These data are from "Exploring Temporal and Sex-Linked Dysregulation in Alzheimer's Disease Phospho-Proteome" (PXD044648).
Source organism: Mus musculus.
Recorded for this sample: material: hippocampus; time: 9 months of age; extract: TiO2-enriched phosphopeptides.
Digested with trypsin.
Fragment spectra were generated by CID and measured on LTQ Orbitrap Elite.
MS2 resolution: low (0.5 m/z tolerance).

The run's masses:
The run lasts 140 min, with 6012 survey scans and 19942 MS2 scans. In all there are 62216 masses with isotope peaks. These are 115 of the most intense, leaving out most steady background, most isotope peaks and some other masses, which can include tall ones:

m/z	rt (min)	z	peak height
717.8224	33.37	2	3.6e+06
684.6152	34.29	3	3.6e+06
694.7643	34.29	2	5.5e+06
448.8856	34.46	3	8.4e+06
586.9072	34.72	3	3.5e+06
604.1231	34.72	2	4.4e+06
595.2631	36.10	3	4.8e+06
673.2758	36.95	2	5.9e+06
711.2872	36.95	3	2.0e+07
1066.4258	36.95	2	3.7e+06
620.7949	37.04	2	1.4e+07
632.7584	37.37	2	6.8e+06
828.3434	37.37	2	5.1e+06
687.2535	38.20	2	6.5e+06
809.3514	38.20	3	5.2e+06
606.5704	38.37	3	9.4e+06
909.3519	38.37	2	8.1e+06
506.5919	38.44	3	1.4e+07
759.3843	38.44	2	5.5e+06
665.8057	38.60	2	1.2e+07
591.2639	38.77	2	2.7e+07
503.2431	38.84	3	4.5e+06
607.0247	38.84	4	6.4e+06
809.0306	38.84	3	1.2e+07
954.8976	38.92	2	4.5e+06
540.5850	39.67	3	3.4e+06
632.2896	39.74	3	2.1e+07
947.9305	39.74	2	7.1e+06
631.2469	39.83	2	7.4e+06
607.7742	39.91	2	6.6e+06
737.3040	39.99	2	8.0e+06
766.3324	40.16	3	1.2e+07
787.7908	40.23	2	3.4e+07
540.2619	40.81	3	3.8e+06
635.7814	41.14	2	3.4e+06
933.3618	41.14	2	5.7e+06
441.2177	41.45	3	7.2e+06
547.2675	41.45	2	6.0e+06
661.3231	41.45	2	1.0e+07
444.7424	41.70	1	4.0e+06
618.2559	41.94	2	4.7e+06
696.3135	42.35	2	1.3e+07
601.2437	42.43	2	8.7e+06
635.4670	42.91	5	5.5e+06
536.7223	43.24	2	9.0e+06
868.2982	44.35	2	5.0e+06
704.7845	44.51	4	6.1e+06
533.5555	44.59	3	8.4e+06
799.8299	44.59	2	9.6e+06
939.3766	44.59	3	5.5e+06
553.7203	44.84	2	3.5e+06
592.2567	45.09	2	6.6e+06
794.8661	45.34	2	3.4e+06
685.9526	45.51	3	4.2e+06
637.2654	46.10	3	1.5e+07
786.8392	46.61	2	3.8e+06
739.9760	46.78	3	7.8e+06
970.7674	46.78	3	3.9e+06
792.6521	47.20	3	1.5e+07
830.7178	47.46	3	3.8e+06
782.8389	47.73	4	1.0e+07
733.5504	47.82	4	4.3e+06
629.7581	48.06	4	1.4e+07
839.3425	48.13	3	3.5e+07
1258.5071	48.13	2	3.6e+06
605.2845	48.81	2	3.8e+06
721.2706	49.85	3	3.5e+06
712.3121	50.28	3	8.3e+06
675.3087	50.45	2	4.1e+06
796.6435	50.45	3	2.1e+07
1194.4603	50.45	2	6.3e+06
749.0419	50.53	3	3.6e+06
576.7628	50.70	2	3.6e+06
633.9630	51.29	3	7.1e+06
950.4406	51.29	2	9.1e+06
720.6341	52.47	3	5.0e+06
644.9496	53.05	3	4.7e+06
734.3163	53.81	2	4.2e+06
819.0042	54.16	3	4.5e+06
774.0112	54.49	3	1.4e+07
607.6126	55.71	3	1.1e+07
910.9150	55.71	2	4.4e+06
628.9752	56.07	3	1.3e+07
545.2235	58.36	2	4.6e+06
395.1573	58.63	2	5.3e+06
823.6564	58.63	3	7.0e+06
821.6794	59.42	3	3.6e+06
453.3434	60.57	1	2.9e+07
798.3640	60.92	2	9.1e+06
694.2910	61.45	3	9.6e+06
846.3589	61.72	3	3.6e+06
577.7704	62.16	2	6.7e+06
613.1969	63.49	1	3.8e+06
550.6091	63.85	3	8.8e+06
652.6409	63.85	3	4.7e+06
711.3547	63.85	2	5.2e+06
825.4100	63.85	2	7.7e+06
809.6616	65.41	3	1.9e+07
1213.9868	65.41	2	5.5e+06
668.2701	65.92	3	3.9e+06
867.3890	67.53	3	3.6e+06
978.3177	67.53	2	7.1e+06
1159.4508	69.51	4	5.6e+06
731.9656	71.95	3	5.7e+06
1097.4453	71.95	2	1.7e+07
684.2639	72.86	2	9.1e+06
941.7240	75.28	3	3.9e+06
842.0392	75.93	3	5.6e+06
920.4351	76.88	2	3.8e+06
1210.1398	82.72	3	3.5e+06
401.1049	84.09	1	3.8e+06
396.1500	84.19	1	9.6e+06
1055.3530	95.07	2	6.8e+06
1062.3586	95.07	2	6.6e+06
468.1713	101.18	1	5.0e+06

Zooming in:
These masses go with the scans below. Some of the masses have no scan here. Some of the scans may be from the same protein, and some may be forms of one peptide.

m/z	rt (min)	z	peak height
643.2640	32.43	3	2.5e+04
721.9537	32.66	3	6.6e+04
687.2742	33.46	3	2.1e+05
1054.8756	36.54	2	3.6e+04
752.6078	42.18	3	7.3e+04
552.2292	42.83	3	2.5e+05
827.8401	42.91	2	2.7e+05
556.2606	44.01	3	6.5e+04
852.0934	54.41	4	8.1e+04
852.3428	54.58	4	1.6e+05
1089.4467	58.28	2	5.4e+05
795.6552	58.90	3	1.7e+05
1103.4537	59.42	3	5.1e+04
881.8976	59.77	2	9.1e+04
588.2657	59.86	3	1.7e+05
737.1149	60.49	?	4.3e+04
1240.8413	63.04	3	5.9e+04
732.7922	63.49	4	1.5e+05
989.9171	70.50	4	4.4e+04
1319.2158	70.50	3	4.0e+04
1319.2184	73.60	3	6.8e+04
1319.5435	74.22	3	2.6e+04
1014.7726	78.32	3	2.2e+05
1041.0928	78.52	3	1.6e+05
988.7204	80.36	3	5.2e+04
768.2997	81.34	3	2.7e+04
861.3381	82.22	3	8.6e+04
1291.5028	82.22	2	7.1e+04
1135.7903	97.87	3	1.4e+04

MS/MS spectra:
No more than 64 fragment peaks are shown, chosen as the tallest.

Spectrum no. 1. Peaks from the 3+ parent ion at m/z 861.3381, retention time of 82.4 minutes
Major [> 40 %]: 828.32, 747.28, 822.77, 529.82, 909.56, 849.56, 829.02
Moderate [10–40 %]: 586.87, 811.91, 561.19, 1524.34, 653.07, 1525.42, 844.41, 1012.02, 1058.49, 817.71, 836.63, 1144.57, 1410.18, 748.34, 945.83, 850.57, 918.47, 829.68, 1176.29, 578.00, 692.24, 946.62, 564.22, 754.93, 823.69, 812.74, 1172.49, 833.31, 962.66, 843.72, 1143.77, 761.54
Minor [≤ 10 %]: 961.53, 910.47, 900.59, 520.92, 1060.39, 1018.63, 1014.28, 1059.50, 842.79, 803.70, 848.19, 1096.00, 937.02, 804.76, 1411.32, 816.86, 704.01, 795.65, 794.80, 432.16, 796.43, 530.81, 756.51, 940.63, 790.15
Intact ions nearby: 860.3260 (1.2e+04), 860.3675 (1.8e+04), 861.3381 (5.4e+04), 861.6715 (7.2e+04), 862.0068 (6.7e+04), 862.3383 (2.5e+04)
Candidates, best first:
1. GDEDFQS(+79.97)DSDSFNPTLWEEQR - probable, 85%
2. GDEDFQSDS(+79.97)DSFNPTLWEEQR - unlikely, 10%
The fragments leave the site open.
Annotation, taking the likeliest candidate: 432.16 y3, 561.19 y4, 747.28 y5, 961.53 y7, 1058.49 y8, 529.82 y8^2+, 1172.49 y9, 586.87 y9^2+, 704.01 y11^2+, 761.54 y12^2+, 945.83 y15^2+, 564.22 b5, 692.24 b6, 1176.29 b10, 1524.34 b13, 918.47 b16^2+, 937.02 y15-18^2+, 909.56 b16-18^2+, 962.66 b17-98^2+, 828.32 p-98^3+, 748.34 y5 13C, 1059.50 y8 13C, 1525.42 b13 13C

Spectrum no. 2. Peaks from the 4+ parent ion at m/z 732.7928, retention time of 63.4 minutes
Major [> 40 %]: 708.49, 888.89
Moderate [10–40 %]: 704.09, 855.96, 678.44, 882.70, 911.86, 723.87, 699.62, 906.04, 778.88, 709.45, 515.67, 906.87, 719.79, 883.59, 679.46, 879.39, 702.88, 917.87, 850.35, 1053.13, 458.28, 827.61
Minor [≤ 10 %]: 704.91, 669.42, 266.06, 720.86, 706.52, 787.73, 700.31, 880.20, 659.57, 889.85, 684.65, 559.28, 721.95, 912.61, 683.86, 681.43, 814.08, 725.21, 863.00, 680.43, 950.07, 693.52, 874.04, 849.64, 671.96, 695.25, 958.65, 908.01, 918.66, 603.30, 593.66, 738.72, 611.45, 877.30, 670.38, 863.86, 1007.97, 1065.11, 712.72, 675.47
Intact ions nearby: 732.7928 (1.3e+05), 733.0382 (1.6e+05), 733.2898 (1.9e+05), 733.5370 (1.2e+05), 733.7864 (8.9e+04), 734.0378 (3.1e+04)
Candidates, best first:
1. IGHHS(+79.97)TSDDSSAYRS(+79.97)VDEVNYWDK - unlikely, 25%
2. IGHHSTS(+79.97)DDSSAYRS(+79.97)VDEVNYWDK - unlikely, 15%
3. IGHHST(+79.97)SDDSSAYRS(+79.97)VDEVNYWDK - unlikely, 10%
4. IGHHS(+79.97)TSDDSS(+79.97)AYRSVDEVNYWDK - unlikely, 10%
5. something unlisted - possible, 40%
The fragments leave the site open.
Annotation, taking the likeliest candidate: 611.45 y4, 725.21 y5, 827.61 y12^2+, 863.00 y13^2+, 950.07 y15^2+, 1065.11 y17^2+, 458.28 b8^2+, 515.67 b9^2+, 559.28 b10^2+, 719.79 b13^2+, 1053.13 b18^2+, 814.08 y13-98^2+, 958.65 y16-98^2+, 695.25 b6-18, 708.49 p-98^4+

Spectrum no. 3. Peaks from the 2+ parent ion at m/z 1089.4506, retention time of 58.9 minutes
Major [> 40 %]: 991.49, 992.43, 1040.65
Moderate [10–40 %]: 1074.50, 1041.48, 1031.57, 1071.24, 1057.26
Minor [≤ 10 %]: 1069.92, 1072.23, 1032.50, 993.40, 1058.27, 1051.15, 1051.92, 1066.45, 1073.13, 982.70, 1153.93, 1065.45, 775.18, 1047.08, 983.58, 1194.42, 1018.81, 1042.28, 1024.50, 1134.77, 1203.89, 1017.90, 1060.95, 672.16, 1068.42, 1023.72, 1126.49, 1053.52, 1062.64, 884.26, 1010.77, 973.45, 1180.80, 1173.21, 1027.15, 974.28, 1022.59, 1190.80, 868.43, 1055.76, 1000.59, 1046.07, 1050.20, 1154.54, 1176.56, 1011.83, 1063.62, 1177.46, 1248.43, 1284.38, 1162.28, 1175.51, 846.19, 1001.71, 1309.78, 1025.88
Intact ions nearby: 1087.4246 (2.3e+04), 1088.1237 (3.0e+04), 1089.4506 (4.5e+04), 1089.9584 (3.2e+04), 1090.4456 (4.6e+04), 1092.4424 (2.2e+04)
Candidates, best first:
1. GSAEGS(+79.97)S(+79.97)DEEGKLVIDEPAK - possible, 40%
2. GS(+79.97)AEGSS(+79.97)DEEGKLVIDEPAK - unlikely, 20%
3. GS(+79.97)AEGS(+79.97)SDEEGKLVIDEPAK - unlikely, 15%
4. something unlisted - unlikely, 25%
The fragments leave the site open.
Annotation, taking the likeliest candidate: 1069.92 y10, 1068.42 b11-98, 1040.65 p-98^2+

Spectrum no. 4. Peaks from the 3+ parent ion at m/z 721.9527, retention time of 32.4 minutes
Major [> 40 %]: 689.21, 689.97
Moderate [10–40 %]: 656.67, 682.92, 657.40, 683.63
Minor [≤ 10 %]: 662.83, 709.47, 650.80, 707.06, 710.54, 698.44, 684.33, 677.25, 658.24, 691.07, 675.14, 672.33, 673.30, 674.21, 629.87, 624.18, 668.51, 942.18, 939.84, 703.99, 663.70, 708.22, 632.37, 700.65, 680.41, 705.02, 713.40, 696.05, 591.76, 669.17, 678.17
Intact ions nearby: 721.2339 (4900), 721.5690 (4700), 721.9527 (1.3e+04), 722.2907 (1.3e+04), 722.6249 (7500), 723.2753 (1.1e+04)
Candidates, best first:
1. THS(+79.97)REQSSQESGEET(+79.97)RR - unlikely, 20%
2. THS(+79.97)REQSSQES(+79.97)GEETRR - unlikely, 15%
3. THS(+79.97)REQSS(+79.97)QESGEETRR - unlikely, 10%
4. T(+79.97)HSREQSSQESGEET(+79.97)RR - unlikely, 10%
5. something unlisted - possible, 45%
The fragments leave the site open.
Annotation, taking the likeliest candidate: 672.33 y5-98, 689.21 p-98^3+

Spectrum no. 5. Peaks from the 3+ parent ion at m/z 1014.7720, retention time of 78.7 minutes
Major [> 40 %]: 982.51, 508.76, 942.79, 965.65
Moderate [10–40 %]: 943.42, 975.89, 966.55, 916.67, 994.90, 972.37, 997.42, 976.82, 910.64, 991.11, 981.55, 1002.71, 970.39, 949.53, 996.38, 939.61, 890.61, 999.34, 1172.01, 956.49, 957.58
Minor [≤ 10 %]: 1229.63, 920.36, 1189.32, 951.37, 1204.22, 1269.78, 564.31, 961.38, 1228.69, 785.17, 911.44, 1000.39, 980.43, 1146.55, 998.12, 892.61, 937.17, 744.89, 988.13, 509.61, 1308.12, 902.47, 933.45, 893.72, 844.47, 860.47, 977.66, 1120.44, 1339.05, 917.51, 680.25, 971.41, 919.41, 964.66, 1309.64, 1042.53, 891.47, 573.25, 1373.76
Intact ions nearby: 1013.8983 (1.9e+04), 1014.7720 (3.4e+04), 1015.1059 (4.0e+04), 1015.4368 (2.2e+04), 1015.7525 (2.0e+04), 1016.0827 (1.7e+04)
Candidates, best first:
1. AGS(+79.97)PLC(+57.02)NSNLQDSEEDVEPPSYHLFR picked at isotope +1 - likely, 65%
2. AGSPLC(+57.02)NS(+79.97)NLQDSEEDVEPPSYHLFR picked at isotope +1 - unlikely, 10%
3. AGSPLC(+57.02)NSNLQDS(+79.97)EEDVEPPSYHLFR picked at isotope +1 - unlikely, 10%
The fragments leave the site open.
Annotation, taking the likeliest candidate: 919.41 y7, 508.76 y8^2+, 573.25 y9^2+, 744.89 y12^2+, 910.64 y15^2+, 1373.76 y23^2+, 991.11 y25^3+, 981.55 b9, 902.47 y7-17, 965.65 y16-18^2+, 996.38 b10-98, 890.61 b16-18^2+, 964.66 b18-98^2+

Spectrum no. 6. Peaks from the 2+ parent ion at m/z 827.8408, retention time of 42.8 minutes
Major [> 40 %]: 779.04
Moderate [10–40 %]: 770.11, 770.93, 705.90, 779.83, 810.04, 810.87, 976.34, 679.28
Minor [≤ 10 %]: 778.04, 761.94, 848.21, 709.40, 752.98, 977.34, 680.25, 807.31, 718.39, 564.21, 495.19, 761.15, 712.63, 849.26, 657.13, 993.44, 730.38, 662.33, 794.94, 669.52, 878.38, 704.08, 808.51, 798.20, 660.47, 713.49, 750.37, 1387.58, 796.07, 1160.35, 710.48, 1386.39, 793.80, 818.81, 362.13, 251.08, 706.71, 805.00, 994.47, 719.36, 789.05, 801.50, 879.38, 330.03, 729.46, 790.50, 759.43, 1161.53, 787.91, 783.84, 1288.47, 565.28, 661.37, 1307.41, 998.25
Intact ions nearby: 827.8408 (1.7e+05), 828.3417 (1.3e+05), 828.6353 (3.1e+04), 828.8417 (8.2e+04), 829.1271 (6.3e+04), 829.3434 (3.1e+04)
Candidates, best first:
1. HIEDS(+79.97)GEKPNTFSN - confident, 99%
Annotation: 679.28 y6, 807.31 y7, 993.44 y9, 1160.35 y10, 251.08 b2, 495.19 b4, 848.21 b7, 976.34 b8, 1288.47 b11, 761.94 b13^2+, 362.13 b3-18, 750.37 b7-98, 878.38 b8-98, 779.04 p-98^2+, 818.81 p-18^2+, 680.25 y6 13C, 849.26 b7 13C, 879.38 b8-98 13C, 977.34 b8 13C, 994.47 y9 13C, 1161.53 y10 13C

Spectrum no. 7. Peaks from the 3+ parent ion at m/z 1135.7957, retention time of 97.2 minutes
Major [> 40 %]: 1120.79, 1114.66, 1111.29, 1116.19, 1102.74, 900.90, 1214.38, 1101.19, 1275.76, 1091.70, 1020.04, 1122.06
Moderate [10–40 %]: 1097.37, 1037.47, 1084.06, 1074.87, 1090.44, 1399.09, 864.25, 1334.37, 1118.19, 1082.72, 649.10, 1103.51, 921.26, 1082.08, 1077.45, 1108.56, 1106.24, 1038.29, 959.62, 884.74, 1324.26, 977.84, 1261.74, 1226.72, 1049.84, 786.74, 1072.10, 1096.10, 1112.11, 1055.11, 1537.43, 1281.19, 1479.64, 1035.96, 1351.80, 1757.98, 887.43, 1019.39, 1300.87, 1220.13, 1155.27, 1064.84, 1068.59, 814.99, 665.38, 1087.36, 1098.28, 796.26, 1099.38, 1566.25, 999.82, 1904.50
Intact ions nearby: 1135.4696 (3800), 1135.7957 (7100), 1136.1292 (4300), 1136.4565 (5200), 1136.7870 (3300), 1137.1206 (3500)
Candidates, best first: unassigned

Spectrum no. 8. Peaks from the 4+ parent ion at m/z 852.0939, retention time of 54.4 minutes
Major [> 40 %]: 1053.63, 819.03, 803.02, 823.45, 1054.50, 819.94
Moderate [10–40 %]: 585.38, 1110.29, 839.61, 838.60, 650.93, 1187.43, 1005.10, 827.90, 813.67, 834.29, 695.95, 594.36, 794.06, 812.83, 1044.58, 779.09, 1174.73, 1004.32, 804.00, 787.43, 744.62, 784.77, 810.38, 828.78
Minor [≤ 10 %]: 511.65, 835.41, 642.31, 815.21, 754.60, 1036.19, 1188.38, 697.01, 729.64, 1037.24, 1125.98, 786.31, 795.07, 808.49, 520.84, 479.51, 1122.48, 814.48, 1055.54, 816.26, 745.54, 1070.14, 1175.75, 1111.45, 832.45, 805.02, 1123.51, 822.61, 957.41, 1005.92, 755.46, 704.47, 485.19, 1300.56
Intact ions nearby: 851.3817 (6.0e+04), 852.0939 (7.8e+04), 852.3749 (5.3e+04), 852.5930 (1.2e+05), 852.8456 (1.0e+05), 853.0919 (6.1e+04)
Candidates, best first:
1. QADVADQQTTELPAENGETENQS(+79.97)PAS(+79.97)EEEK - likely, 80%
2. QADVADQQTTELPAENGET(+79.97)ENQS(+79.97)PASEEEK - unlikely, 5%
3. something unlisted - unlikely, 15%
The fragments leave the site open.
Annotation, taking the likeliest candidate: 1036.19 y8, 704.47 y11^2+, 1005.10 y17^2+, 1053.63 y18^2+, 1110.29 y19^2+, 1174.73 y20^2+, 485.19 b5, 957.41 b9, 1187.43 b11, 1300.56 b12, 827.90 p-98^4+, 1188.38 b11 13C

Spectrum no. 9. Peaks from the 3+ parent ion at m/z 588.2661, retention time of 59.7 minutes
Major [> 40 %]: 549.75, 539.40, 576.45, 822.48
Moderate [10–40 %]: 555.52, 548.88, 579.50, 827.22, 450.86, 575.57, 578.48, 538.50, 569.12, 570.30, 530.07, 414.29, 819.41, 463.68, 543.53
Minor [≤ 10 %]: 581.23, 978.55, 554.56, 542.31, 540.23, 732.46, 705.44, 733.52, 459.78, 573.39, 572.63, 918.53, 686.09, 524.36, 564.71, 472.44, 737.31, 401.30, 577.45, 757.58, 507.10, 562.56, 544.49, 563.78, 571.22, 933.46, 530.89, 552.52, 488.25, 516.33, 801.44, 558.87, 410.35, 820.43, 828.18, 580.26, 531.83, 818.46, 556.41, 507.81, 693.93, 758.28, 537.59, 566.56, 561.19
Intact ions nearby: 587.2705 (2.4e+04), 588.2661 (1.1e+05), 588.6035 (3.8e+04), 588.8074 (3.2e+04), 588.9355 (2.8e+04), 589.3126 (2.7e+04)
Candidates, best first:
1. RLGELYSVGES(+79.97)DKET - probable, 95%
Annotation: 732.46 b6, 819.41 b7, 918.53 b8, 822.48 b14^2+, 561.19 y5-98, 414.29 y7-18^2+, 463.68 y8-18^2+, 933.46 y9-98, 450.86 b8-18^2+, 548.88 b14^3+ or y10-98^2+, 555.52 p-98^3+, 820.43 b7 13C

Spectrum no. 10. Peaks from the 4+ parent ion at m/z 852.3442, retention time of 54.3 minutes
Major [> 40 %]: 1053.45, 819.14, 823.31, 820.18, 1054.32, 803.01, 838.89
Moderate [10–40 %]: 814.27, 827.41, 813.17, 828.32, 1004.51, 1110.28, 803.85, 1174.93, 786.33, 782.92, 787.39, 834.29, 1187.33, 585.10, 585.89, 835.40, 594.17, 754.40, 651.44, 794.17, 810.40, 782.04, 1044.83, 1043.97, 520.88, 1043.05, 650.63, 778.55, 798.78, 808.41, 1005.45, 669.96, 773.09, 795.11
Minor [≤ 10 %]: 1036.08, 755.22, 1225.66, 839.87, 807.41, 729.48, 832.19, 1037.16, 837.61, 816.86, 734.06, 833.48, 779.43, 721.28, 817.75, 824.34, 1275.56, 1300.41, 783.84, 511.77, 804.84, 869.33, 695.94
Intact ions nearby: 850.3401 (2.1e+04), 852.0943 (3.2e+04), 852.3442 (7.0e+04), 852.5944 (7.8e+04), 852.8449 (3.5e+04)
Candidates, best first:
1. QADVADQQTTELPAENGETENQS(+79.97)PAS(+79.97)EEEK picked at isotope +1 - likely, 65%
2. QADVADQQTTELPAENGET(+79.97)ENQSPAS(+79.97)EEEK picked at isotope +1 - unlikely, 5%
3. something unlisted - unlikely, 30%
The fragments leave the site open.
Annotation, taking the likeliest candidate: 869.33 y7, 819.14 y13^2+, 1053.45 y18^2+, 1110.28 y19^2+, 1174.93 y20^2+, 1275.56 y22^2+, 1187.33 b11, 1300.41 b12

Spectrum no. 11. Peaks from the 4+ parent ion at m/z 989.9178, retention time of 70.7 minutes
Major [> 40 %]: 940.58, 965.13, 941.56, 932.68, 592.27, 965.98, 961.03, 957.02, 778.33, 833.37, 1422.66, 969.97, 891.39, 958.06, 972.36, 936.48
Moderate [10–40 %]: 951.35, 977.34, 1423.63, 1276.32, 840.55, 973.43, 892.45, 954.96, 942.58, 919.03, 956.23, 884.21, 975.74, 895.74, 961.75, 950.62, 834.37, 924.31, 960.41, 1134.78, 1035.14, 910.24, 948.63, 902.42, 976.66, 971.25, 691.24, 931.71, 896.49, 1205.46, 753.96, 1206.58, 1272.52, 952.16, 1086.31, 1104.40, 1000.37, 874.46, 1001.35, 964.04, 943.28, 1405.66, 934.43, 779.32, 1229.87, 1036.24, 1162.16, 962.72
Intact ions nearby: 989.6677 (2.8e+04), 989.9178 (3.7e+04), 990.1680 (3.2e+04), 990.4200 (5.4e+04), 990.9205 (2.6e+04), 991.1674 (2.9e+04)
Candidates, best first:
1. APSPEPPTEEVAAETNST(+79.97)PDDLEAQDALS(+79.97)PETTEEK picked at isotope +1 - possible, 50%
2. APSPEPPTEEVAAETNS(+79.97)TPDDLEAQDALS(+79.97)PETTEEK picked at isotope +1 - unlikely, 30%
3. APSPEPPTEEVAAET(+79.97)NSTPDDLEAQDALS(+79.97)PETTEEK picked at isotope +1 - unlikely, 5%
4. something unlisted - unlikely, 15%
The fragments leave the site open.
Annotation, taking the likeliest candidate: 833.37 y7, 1000.37 y8, 1276.32 y22^2+, 1205.46 b12, 1405.66 b14, 1229.87 b23^2+, 902.42 y8-98, 965.13 p-98^4+, 834.37 y7 13C

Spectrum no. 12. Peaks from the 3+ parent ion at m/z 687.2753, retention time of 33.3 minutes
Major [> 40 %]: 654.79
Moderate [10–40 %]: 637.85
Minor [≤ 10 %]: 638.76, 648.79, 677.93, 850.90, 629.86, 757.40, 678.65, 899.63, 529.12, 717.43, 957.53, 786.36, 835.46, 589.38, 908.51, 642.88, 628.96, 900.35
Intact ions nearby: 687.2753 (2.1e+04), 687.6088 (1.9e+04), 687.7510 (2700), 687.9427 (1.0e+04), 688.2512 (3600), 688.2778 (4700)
Candidates, best first:
1. GRAEDEGS(+79.97)TEEGGKADEDK - possible, 45%
2. GRAEDEGST(+79.97)EEGGKADEDK - possible, 40%
The fragments leave the site open.
Annotation, taking the likeliest candidate: 850.90 b17-98^2+, 654.79 p-98^3+

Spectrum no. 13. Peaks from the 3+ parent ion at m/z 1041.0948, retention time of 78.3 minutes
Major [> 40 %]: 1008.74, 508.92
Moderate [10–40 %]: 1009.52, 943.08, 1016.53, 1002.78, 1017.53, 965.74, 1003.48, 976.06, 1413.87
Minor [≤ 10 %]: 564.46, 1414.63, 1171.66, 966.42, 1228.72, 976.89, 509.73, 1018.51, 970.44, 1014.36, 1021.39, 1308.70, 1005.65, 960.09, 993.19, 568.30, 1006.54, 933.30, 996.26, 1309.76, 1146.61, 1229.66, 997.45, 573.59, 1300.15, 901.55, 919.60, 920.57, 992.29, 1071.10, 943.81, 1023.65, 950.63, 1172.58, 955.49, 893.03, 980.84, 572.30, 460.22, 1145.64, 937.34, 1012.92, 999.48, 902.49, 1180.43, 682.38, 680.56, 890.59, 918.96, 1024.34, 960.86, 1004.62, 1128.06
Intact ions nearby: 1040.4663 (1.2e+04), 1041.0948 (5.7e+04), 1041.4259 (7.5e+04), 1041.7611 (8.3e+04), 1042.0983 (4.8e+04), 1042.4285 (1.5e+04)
Candidates, best first:
1. AGS(+79.97)PLC(+57.02)NSNLQDS(+79.97)EEDVEPPSYHLFR - confident, 98%
Annotation: 572.30 y4, 919.60 y7, 1016.53 y8, 508.92 y8^2+, 1145.64 y9, 893.03 y14^2+, 950.63 y15^2+, 1071.10 y17^2+, 1128.06 y18^2+, 1171.66 y19^2+, 1228.72 y20^2+, 1308.70 y21^2+, 1413.87 y23^2+, 943.08 y23^3+, 999.48 y8-17, 568.30 b6-98, 682.38 b7-98, 965.74 y16-98^2+ or y24-98^3+, 1008.74 p-98^3+

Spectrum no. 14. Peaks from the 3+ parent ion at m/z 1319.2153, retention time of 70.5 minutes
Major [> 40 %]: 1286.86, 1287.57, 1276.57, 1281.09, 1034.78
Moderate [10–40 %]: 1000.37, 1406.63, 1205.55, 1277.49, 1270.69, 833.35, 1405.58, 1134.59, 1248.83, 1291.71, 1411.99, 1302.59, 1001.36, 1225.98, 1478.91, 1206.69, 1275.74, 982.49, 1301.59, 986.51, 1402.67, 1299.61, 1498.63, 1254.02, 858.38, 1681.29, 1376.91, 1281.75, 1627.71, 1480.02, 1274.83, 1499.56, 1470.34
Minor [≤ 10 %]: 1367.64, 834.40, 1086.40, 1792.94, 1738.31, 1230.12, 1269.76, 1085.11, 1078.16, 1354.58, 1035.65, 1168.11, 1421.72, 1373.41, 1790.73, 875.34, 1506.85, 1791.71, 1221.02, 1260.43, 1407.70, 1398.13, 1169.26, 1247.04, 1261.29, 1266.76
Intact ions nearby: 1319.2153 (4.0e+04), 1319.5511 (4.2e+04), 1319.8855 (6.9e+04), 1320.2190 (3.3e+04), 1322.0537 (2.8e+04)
Candidates, best first:
1. APSPEPPTEEVAAETNS(+79.97)TPDDLEAQDALS(+79.97)PETTEEK - possible, 45%
2. APSPEPPTEEVAAETNST(+79.97)PDDLEAQDALS(+79.97)PETTEEK - unlikely, 25%
3. APSPEPPTEEVAAET(+79.97)NSTPDDLEAQDALS(+79.97)PETTEEK - unlikely, 15%
4. something unlisted - unlikely, 15%
The fragments leave the site open.
Annotation, taking the likeliest candidate: 833.35 y7, 1000.37 y8, 1299.61 y11, 1498.63 y13, 1627.71 y14, 1034.78 y18^2+, 1085.11 y19^2+, 1134.59 b11, 1205.55 b12, 1276.57 b13, 1405.58 b14, 1506.85 b15, 1478.91 b28^2+, 1291.71 y23-98^2+, 1402.67 y25-18^2+, 1411.99 y25^2+ or y26-98^2+, 1286.86 p-98^3+, 834.40 y7 13C, 1001.36 y8 13C, 1206.69 b12 13C, 1277.49 b13 13C, 1499.56 y13 13C

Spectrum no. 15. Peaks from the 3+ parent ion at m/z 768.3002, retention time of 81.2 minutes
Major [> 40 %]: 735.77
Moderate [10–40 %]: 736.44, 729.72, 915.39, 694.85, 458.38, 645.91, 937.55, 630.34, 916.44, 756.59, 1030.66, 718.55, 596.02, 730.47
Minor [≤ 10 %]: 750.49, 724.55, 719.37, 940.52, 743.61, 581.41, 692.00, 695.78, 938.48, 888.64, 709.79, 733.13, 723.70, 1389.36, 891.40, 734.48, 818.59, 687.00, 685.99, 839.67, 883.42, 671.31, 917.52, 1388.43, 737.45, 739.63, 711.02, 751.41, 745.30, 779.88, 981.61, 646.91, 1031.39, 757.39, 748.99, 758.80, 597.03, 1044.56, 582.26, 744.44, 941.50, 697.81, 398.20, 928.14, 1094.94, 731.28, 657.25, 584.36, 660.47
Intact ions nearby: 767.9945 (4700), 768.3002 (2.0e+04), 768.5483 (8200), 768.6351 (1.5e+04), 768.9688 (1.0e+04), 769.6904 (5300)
Candidates, best first:
1. RSGPSDEGEEEIEDDTVT(+79.97)NGS - unlikely, 30%
2. RSGPSDEGEEEIEDDTVTNGS(+79.97) - unlikely, 30%
3. RSGPSDEGEEEIEDDT(+79.97)VTNGS - unlikely, 30%
The fragments leave the site open.
Annotation, taking the likeliest candidate: 458.38 y4, 888.64 y8, 729.72 b7, 1044.56 b10, 756.59 y7-17, 735.77 p-98^3+

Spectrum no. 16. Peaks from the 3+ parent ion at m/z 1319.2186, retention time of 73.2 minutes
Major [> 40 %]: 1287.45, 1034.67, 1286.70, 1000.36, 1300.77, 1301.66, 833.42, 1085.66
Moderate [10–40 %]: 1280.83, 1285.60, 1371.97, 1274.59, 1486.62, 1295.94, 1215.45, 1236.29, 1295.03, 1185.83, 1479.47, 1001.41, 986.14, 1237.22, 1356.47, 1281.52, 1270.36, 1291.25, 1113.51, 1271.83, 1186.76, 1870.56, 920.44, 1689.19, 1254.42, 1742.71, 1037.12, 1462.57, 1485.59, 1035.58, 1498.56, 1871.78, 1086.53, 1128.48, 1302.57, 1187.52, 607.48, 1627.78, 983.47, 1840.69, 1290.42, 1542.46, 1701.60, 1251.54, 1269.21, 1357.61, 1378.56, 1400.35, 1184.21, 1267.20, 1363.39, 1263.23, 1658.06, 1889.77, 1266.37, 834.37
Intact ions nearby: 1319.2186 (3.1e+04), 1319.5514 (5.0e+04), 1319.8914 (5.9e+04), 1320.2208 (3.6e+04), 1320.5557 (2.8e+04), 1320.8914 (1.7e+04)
Candidates, best first:
1. APS(+79.97)PEPPTEEVAAETNSTPDDLEAQDALS(+79.97)PETTEEK - likely, 75%
2. APSPEPPT(+79.97)EEVAAETNSTPDDLEAQDALS(+79.97)PETTEEK - unlikely, 10%
The fragments leave the site open.
Annotation, taking the likeliest candidate: 833.42 y7, 1000.36 y8, 1113.51 y9, 1498.56 y13, 1627.78 y14, 1034.67 y18^2+, 1128.48 y20^2+, 1185.83 y21^2+, 1236.29 y22^2+, 1300.77 y23^2+, 1371.97 y25^2+, 1285.60 b12, 1356.47 b13, 1840.69 b34^2+, 1281.52 y11-18, 1251.54 y23-98^2+, 1287.45 y24-98^2+, 1485.59 b14 or y27^2+, 1286.70 p-98^3+, 834.37 y7 13C, 1001.41 y8 13C, 1357.61 b13 13C

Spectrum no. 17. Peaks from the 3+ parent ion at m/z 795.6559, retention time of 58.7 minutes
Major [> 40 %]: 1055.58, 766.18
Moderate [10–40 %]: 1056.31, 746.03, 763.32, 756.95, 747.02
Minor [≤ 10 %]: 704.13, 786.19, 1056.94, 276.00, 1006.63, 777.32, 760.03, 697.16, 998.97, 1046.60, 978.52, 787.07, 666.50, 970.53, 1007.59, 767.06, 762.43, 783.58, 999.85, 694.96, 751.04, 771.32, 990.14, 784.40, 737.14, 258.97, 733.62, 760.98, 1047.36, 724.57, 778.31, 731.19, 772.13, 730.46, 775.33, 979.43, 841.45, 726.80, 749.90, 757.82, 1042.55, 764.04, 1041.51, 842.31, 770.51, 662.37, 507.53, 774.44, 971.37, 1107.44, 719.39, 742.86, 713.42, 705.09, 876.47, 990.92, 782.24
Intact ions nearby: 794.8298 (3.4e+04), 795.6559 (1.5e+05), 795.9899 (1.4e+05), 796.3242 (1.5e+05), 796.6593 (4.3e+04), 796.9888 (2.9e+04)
Candidates, best first:
1. S(+79.97)QHSNHRPSPDQDDEEGIWA - possible, 40%
2. SQHS(+79.97)NHRPSPDQDDEEGIWA - unlikely, 25%
3. SQHSNHRPS(+79.97)PDQDDEEGIWA - unlikely, 20%
The fragments leave the site open.
Annotation, taking the likeliest candidate: 276.00 y2, 771.32 b6, 841.45 b14^2+, 970.53 b16^2+, 998.97 b17^2+, 1055.58 b18^2+, 766.18 b19^3+, 1006.63 b18-98^2+, 704.13 y6 or b18^3+, 763.32 p-98^3+

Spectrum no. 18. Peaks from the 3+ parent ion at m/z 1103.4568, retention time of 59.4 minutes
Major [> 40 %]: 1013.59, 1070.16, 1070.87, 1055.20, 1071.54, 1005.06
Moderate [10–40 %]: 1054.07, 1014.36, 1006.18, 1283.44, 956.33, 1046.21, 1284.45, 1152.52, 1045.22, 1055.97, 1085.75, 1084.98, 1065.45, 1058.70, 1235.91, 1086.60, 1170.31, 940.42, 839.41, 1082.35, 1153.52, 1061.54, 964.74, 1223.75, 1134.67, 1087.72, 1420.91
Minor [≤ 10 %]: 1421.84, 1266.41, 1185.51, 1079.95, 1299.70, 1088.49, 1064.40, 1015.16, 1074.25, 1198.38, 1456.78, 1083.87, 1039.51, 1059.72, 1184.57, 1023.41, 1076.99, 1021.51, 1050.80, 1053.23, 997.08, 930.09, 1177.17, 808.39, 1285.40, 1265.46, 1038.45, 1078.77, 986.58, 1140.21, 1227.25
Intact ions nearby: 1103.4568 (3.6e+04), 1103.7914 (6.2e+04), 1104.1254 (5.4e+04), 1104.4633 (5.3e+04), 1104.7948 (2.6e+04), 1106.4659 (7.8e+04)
Candidates, best first:
1. (-17.03)-QADVADQQTTELPAENGETENQS(+79.97)PASEEEK - likely, 80%
2. (-17.03)-QADVADQQTTELPAENGETENQSPAS(+79.97)EEEK - unlikely, 10%
The fragments leave the site open.
Annotation, taking the likeliest candidate: 956.33 y8, 1198.38 y10, 1013.59 y18^2+, 1070.16 y19^2+, 1134.67 y20^2+, 1235.91 y22^2+, 1299.70 y23^2+, 1420.91 y25^2+, 1456.78 y26^2+, 839.41 b8, 940.42 b9, 1170.31 b11, 1283.44 b12, 1177.17 b22^2+, 986.58 y9-98, 1085.75 y20-98^2+, 1023.41 b10-18, 1152.52 b11-18, 1265.46 b12-18, 964.74 y17^2+ or y18-98^2+, 1070.87 p-98^3+, 1153.52 b11-18 13C, 1284.45 b12 13C

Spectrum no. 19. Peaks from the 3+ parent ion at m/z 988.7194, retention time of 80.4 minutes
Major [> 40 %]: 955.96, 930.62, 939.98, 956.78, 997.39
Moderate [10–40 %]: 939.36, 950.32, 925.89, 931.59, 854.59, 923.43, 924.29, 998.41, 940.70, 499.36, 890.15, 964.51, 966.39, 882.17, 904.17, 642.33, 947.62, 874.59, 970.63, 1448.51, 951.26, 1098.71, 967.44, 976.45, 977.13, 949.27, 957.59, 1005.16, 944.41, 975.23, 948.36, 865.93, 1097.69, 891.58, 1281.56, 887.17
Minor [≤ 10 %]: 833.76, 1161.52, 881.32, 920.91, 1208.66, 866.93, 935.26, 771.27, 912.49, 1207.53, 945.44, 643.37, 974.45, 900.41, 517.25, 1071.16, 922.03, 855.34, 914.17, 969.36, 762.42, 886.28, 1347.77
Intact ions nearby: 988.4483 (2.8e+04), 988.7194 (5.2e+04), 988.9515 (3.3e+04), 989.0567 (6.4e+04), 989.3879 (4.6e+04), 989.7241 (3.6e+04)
Candidates, best first:
1. S(+79.97)STC(+57.02)S(+79.97)SGEDSVFSHEPLPEEPC(+57.02)LPR - unlikely, 15%
2. S(+79.97)STC(+57.02)SS(+79.97)GEDSVFSHEPLPEEPC(+57.02)LPR - unlikely, 15%
3. S(+79.97)S(+79.97)TC(+57.02)SSGEDSVFSHEPLPEEPC(+57.02)LPR - unlikely, 10%
4. SS(+79.97)TC(+57.02)S(+79.97)SGEDSVFSHEPLPEEPC(+57.02)LPR - unlikely, 10%
5. something unlisted - possible, 50%
The fragments leave the site open.
Annotation, taking the likeliest candidate: 642.33 y5, 771.27 y6, 900.41 y7, 997.39 y8, 499.36 y8^2+, 1207.53 y10, 854.59 y14^2+, 947.62 y16^2+, 1005.16 y17^2+, 1071.16 b9, 935.26 b17-98^2+, 1161.52 b21-98^2+, 1281.56 b22-18^2+, 904.17 y15^2+ or y23^3+, 1097.69 b19^2+ or y19^2+, 955.96 p-98^3+, 643.37 y5 13C, 998.41 y8 13C

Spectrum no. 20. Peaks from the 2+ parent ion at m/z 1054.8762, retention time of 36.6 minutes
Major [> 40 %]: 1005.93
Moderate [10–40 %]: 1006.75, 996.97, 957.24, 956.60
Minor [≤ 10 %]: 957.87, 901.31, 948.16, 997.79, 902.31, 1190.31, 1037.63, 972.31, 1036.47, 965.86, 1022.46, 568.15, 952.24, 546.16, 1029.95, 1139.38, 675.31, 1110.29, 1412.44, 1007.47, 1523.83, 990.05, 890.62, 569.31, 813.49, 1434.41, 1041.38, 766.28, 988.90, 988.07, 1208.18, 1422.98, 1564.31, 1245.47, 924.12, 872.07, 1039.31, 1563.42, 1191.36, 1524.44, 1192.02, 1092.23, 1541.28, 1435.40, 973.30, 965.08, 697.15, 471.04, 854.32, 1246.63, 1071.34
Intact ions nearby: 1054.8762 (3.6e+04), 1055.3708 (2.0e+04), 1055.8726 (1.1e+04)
Candidates, best first:
1. RES(+79.97)DES(+79.97)GESAPEEGGEGAR - likely, 65%
2. RES(+79.97)DESGES(+79.97)APEEGGEGAR - unlikely, 30%
The fragments leave the site open.
Annotation, taking the likeliest candidate: 546.16 y6, 675.31 y7, 901.31 y9, 972.31 y10, 568.15 b4, 1434.41 b12, 1563.42 b13, 952.24 b8-98, 1039.31 b9-98, 1110.29 b10-98, 1190.31 b10-18, 1005.93 p-98^2+, 902.31 y9 13C, 973.30 y10 13C, 1191.36 b10-18 13C, 1435.40 b12 13C

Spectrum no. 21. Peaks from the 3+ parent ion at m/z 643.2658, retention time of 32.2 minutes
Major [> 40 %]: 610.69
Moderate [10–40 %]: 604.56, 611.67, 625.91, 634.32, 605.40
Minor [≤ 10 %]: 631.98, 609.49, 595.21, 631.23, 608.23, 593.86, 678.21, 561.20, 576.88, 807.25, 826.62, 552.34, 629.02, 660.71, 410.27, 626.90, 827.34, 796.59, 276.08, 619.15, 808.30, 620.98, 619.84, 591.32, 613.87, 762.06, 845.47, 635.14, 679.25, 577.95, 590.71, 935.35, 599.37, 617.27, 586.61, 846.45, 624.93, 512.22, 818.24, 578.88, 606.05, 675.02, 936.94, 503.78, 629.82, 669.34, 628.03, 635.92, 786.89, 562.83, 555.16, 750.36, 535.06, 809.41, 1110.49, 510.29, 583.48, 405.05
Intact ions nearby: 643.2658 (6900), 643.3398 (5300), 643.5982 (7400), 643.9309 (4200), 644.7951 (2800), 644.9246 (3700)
Candidates, best first:
1. THSREQSS(+79.97)QESGEETR - possible, 45%
2. THS(+79.97)REQSSQESGEETR - possible, 40%
3. THSREQS(+79.97)SQESGEETR - unlikely, 5%
The fragments leave the site open.
Annotation, taking the likeliest candidate: 276.08 y2, 591.32 y5, 678.21 y6, 807.25 y7, 935.35 y8, 595.21 y10^2+, 845.47 y14^2+, 609.49 y15^3+, 561.20 b9^2+, 625.91 b10^2+, 610.69 p-98^3+, 679.25 y6 13C

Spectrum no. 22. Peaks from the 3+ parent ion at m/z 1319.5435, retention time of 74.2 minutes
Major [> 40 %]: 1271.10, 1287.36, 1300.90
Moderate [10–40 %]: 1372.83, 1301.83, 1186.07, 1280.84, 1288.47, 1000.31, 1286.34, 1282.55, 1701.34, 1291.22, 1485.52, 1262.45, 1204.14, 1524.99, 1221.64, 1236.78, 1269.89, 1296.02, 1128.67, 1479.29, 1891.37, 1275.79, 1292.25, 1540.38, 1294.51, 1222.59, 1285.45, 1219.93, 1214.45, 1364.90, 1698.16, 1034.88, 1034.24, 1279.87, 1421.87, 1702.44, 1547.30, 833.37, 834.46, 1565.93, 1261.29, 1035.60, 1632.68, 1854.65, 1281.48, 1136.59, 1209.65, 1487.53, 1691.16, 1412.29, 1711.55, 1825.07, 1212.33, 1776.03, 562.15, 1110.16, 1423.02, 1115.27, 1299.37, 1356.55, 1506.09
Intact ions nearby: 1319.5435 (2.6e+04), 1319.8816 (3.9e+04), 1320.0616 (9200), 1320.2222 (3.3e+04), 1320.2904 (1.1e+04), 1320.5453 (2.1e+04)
Candidates, best first:
1. APS(+79.97)PEPPTEEVAAETNSTPDDLEAQDALS(+79.97)PETTEEK picked at isotope +1 - likely, 70%
2. something unlisted - unlikely, 30%
Annotation: 833.37 y7, 1000.31 y8, 1299.37 y11, 1034.88 y18^2+, 1128.67 y20^2+, 1300.90 y23^2+, 1698.16 y31^2+, 562.15 b5, 1115.27 b10, 1214.45 b11, 1285.45 b12, 1356.55 b13, 1281.48 y11-18, 1282.55 y11-17, 1136.59 y21-98^2+, 1287.36 y24-98^2+, 1485.52 b14 or y27^2+

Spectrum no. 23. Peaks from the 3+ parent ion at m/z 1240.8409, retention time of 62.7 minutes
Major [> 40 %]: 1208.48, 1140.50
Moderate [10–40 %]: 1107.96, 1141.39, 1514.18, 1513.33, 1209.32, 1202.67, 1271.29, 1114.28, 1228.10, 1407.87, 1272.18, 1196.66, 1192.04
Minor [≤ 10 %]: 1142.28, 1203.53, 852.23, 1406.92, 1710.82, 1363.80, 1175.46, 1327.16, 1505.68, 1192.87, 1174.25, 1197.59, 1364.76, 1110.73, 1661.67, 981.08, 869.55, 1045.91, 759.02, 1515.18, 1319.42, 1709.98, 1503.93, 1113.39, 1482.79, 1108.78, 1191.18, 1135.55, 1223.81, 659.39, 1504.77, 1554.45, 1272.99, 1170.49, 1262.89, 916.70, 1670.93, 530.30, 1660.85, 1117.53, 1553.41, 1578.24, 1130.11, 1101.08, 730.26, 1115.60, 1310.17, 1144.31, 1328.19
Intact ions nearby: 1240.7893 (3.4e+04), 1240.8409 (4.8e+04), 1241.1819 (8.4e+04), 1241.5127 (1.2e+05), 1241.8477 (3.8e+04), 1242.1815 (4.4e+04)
Candidates, best first:
1. NSTPS(+79.97)EPDSGQGPPAEEEEGEEEAAKEEAEAQGVR - unlikely, 35%
2. NST(+79.97)PSEPDSGQGPPAEEEEGEEEAAKEEAEAQGVR - unlikely, 30%
3. NS(+79.97)TPSEPDSGQGPPAEEEEGEEEAAKEEAEAQGVR - unlikely, 15%
4. NSTPSEPDS(+79.97)GQGPPAEEEEGEEEAAKEEAEAQGVR - unlikely, 5%
The fragments leave the site open.
Annotation, taking the likeliest candidate: 530.30 y5, 659.39 y6, 730.26 y7, 916.70 y17^2+, 981.08 y18^2+, 1271.29 y24^2+, 1363.80 y26^2+, 1513.33 y29^2+, 1107.96 y31^3+, 1709.98 y32^2+, 1140.50 y32^3+, 1660.85 y32-98^2+, 1482.79 b29-98^2+, 1208.48 p-98^3+

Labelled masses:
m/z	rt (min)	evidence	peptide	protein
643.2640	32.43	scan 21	THSREQSS(+79.97)QESGEETR (site uncertain)	Chgb
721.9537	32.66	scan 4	THS(+79.97)REQSSQESGEET(+79.97)RR (only a guess)	Chgb, if the peptide is right
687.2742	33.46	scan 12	GRAEDEGS(+79.97)TEEGGKADEDK (site uncertain)	Tceal5
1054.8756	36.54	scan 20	RES(+79.97)DES(+79.97)GESAPEEGGEGAR (site uncertain)	Atg9a
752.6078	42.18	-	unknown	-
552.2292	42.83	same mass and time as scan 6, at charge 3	HIEDS(+79.97)GEKPNTFSN	Chgb
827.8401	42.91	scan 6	HIEDS(+79.97)GEKPNTFSN	Chgb
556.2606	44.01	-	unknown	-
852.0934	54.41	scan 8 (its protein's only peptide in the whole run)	QADVADQQTTELPAENGETENQS(+79.97)PAS(+79.97)EEEK (site uncertain)	Hmgn1 (rests on one peptide)
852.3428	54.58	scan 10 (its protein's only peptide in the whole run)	QADVADQQTTELPAENGETENQS(+79.97)PAS(+79.97)EEEK picked at isotope +1 (uncertain)	Hmgn1, if the peptide is right (rests on one peptide)
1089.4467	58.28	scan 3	GSAEGS(+79.97)S(+79.97)DEEGKLVIDEPAK (only a guess)	Hdgf, if the peptide is right
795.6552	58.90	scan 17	S(+79.97)QHSNHRPSPDQDDEEGIWA (site uncertain)	Erc2
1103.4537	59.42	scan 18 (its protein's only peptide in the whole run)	(-17.03)-QADVADQQTTELPAENGETENQS(+79.97)PASEEEK (site uncertain)	Hmgn1 (rests on one peptide)
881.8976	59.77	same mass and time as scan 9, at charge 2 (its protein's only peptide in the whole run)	RLGELYSVGES(+79.97)DKET	Cdh8 (rests on one peptide)
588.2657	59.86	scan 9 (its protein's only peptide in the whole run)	RLGELYSVGES(+79.97)DKET	Cdh8 (rests on one peptide)
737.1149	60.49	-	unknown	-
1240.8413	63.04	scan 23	NSTPS(+79.97)EPDSGQGPPAEEEEGEEEAAKEEAEAQGVR (site uncertain)	Hdgf
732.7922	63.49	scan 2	IGHHS(+79.97)TSDDSSAYRS(+79.97)VDEVNYWDK (only a guess)	Bckdha, if the peptide is right
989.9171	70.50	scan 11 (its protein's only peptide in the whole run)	APSPEPPTEEVAAETNST(+79.97)PDDLEAQDALS(+79.97)PETTEEK picked at isotope +1 (site uncertain)	Nckipsd (rests on one peptide)
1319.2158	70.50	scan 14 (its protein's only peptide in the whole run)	APSPEPPTEEVAAETNS(+79.97)TPDDLEAQDALS(+79.97)PETTEEK (site uncertain)	Nckipsd (rests on one peptide)
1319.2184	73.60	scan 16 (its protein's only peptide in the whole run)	APS(+79.97)PEPPTEEVAAETNSTPDDLEAQDALS(+79.97)PETTEEK (site uncertain)	Nckipsd (rests on one peptide)
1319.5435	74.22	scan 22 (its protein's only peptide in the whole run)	APS(+79.97)PEPPTEEVAAETNSTPDDLEAQDALS(+79.97)PETTEEK picked at isotope +1 (uncertain)	Nckipsd, if the peptide is right (rests on one peptide)
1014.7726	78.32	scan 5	AGS(+79.97)PLC(+57.02)NSNLQDSEEDVEPPSYHLFR picked at isotope +1 (site uncertain)	Arhgap35
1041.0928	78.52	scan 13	AGS(+79.97)PLC(+57.02)NSNLQDS(+79.97)EEDVEPPSYHLFR	Arhgap35
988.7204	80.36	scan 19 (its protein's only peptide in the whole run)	S(+79.97)STC(+57.02)S(+79.97)SGEDSVFSHEPLPEEPC(+57.02)LPR (only a guess)	Fgfr1, if the peptide is right (rests on one peptide)
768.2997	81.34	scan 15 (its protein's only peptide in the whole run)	RSGPSDEGEEEIEDDTVT(+79.97)NGS (site uncertain)	Snrpa1 (rests on one peptide)
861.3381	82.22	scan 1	GDEDFQS(+79.97)DSDSFNPTLWEEQR (site uncertain)	Lrrc7
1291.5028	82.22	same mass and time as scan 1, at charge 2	GDEDFQS(+79.97)DSDSFNPTLWEEQR (site uncertain)	Lrrc7
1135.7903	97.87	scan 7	unknown	-

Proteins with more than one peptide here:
- Scans 6 and 21: 2 peptides of Secretogranin-1 (Chgb, P16014). These scans cover residues 186-199 and 227-242 of its 677 residues. Scan 4 may belong here too.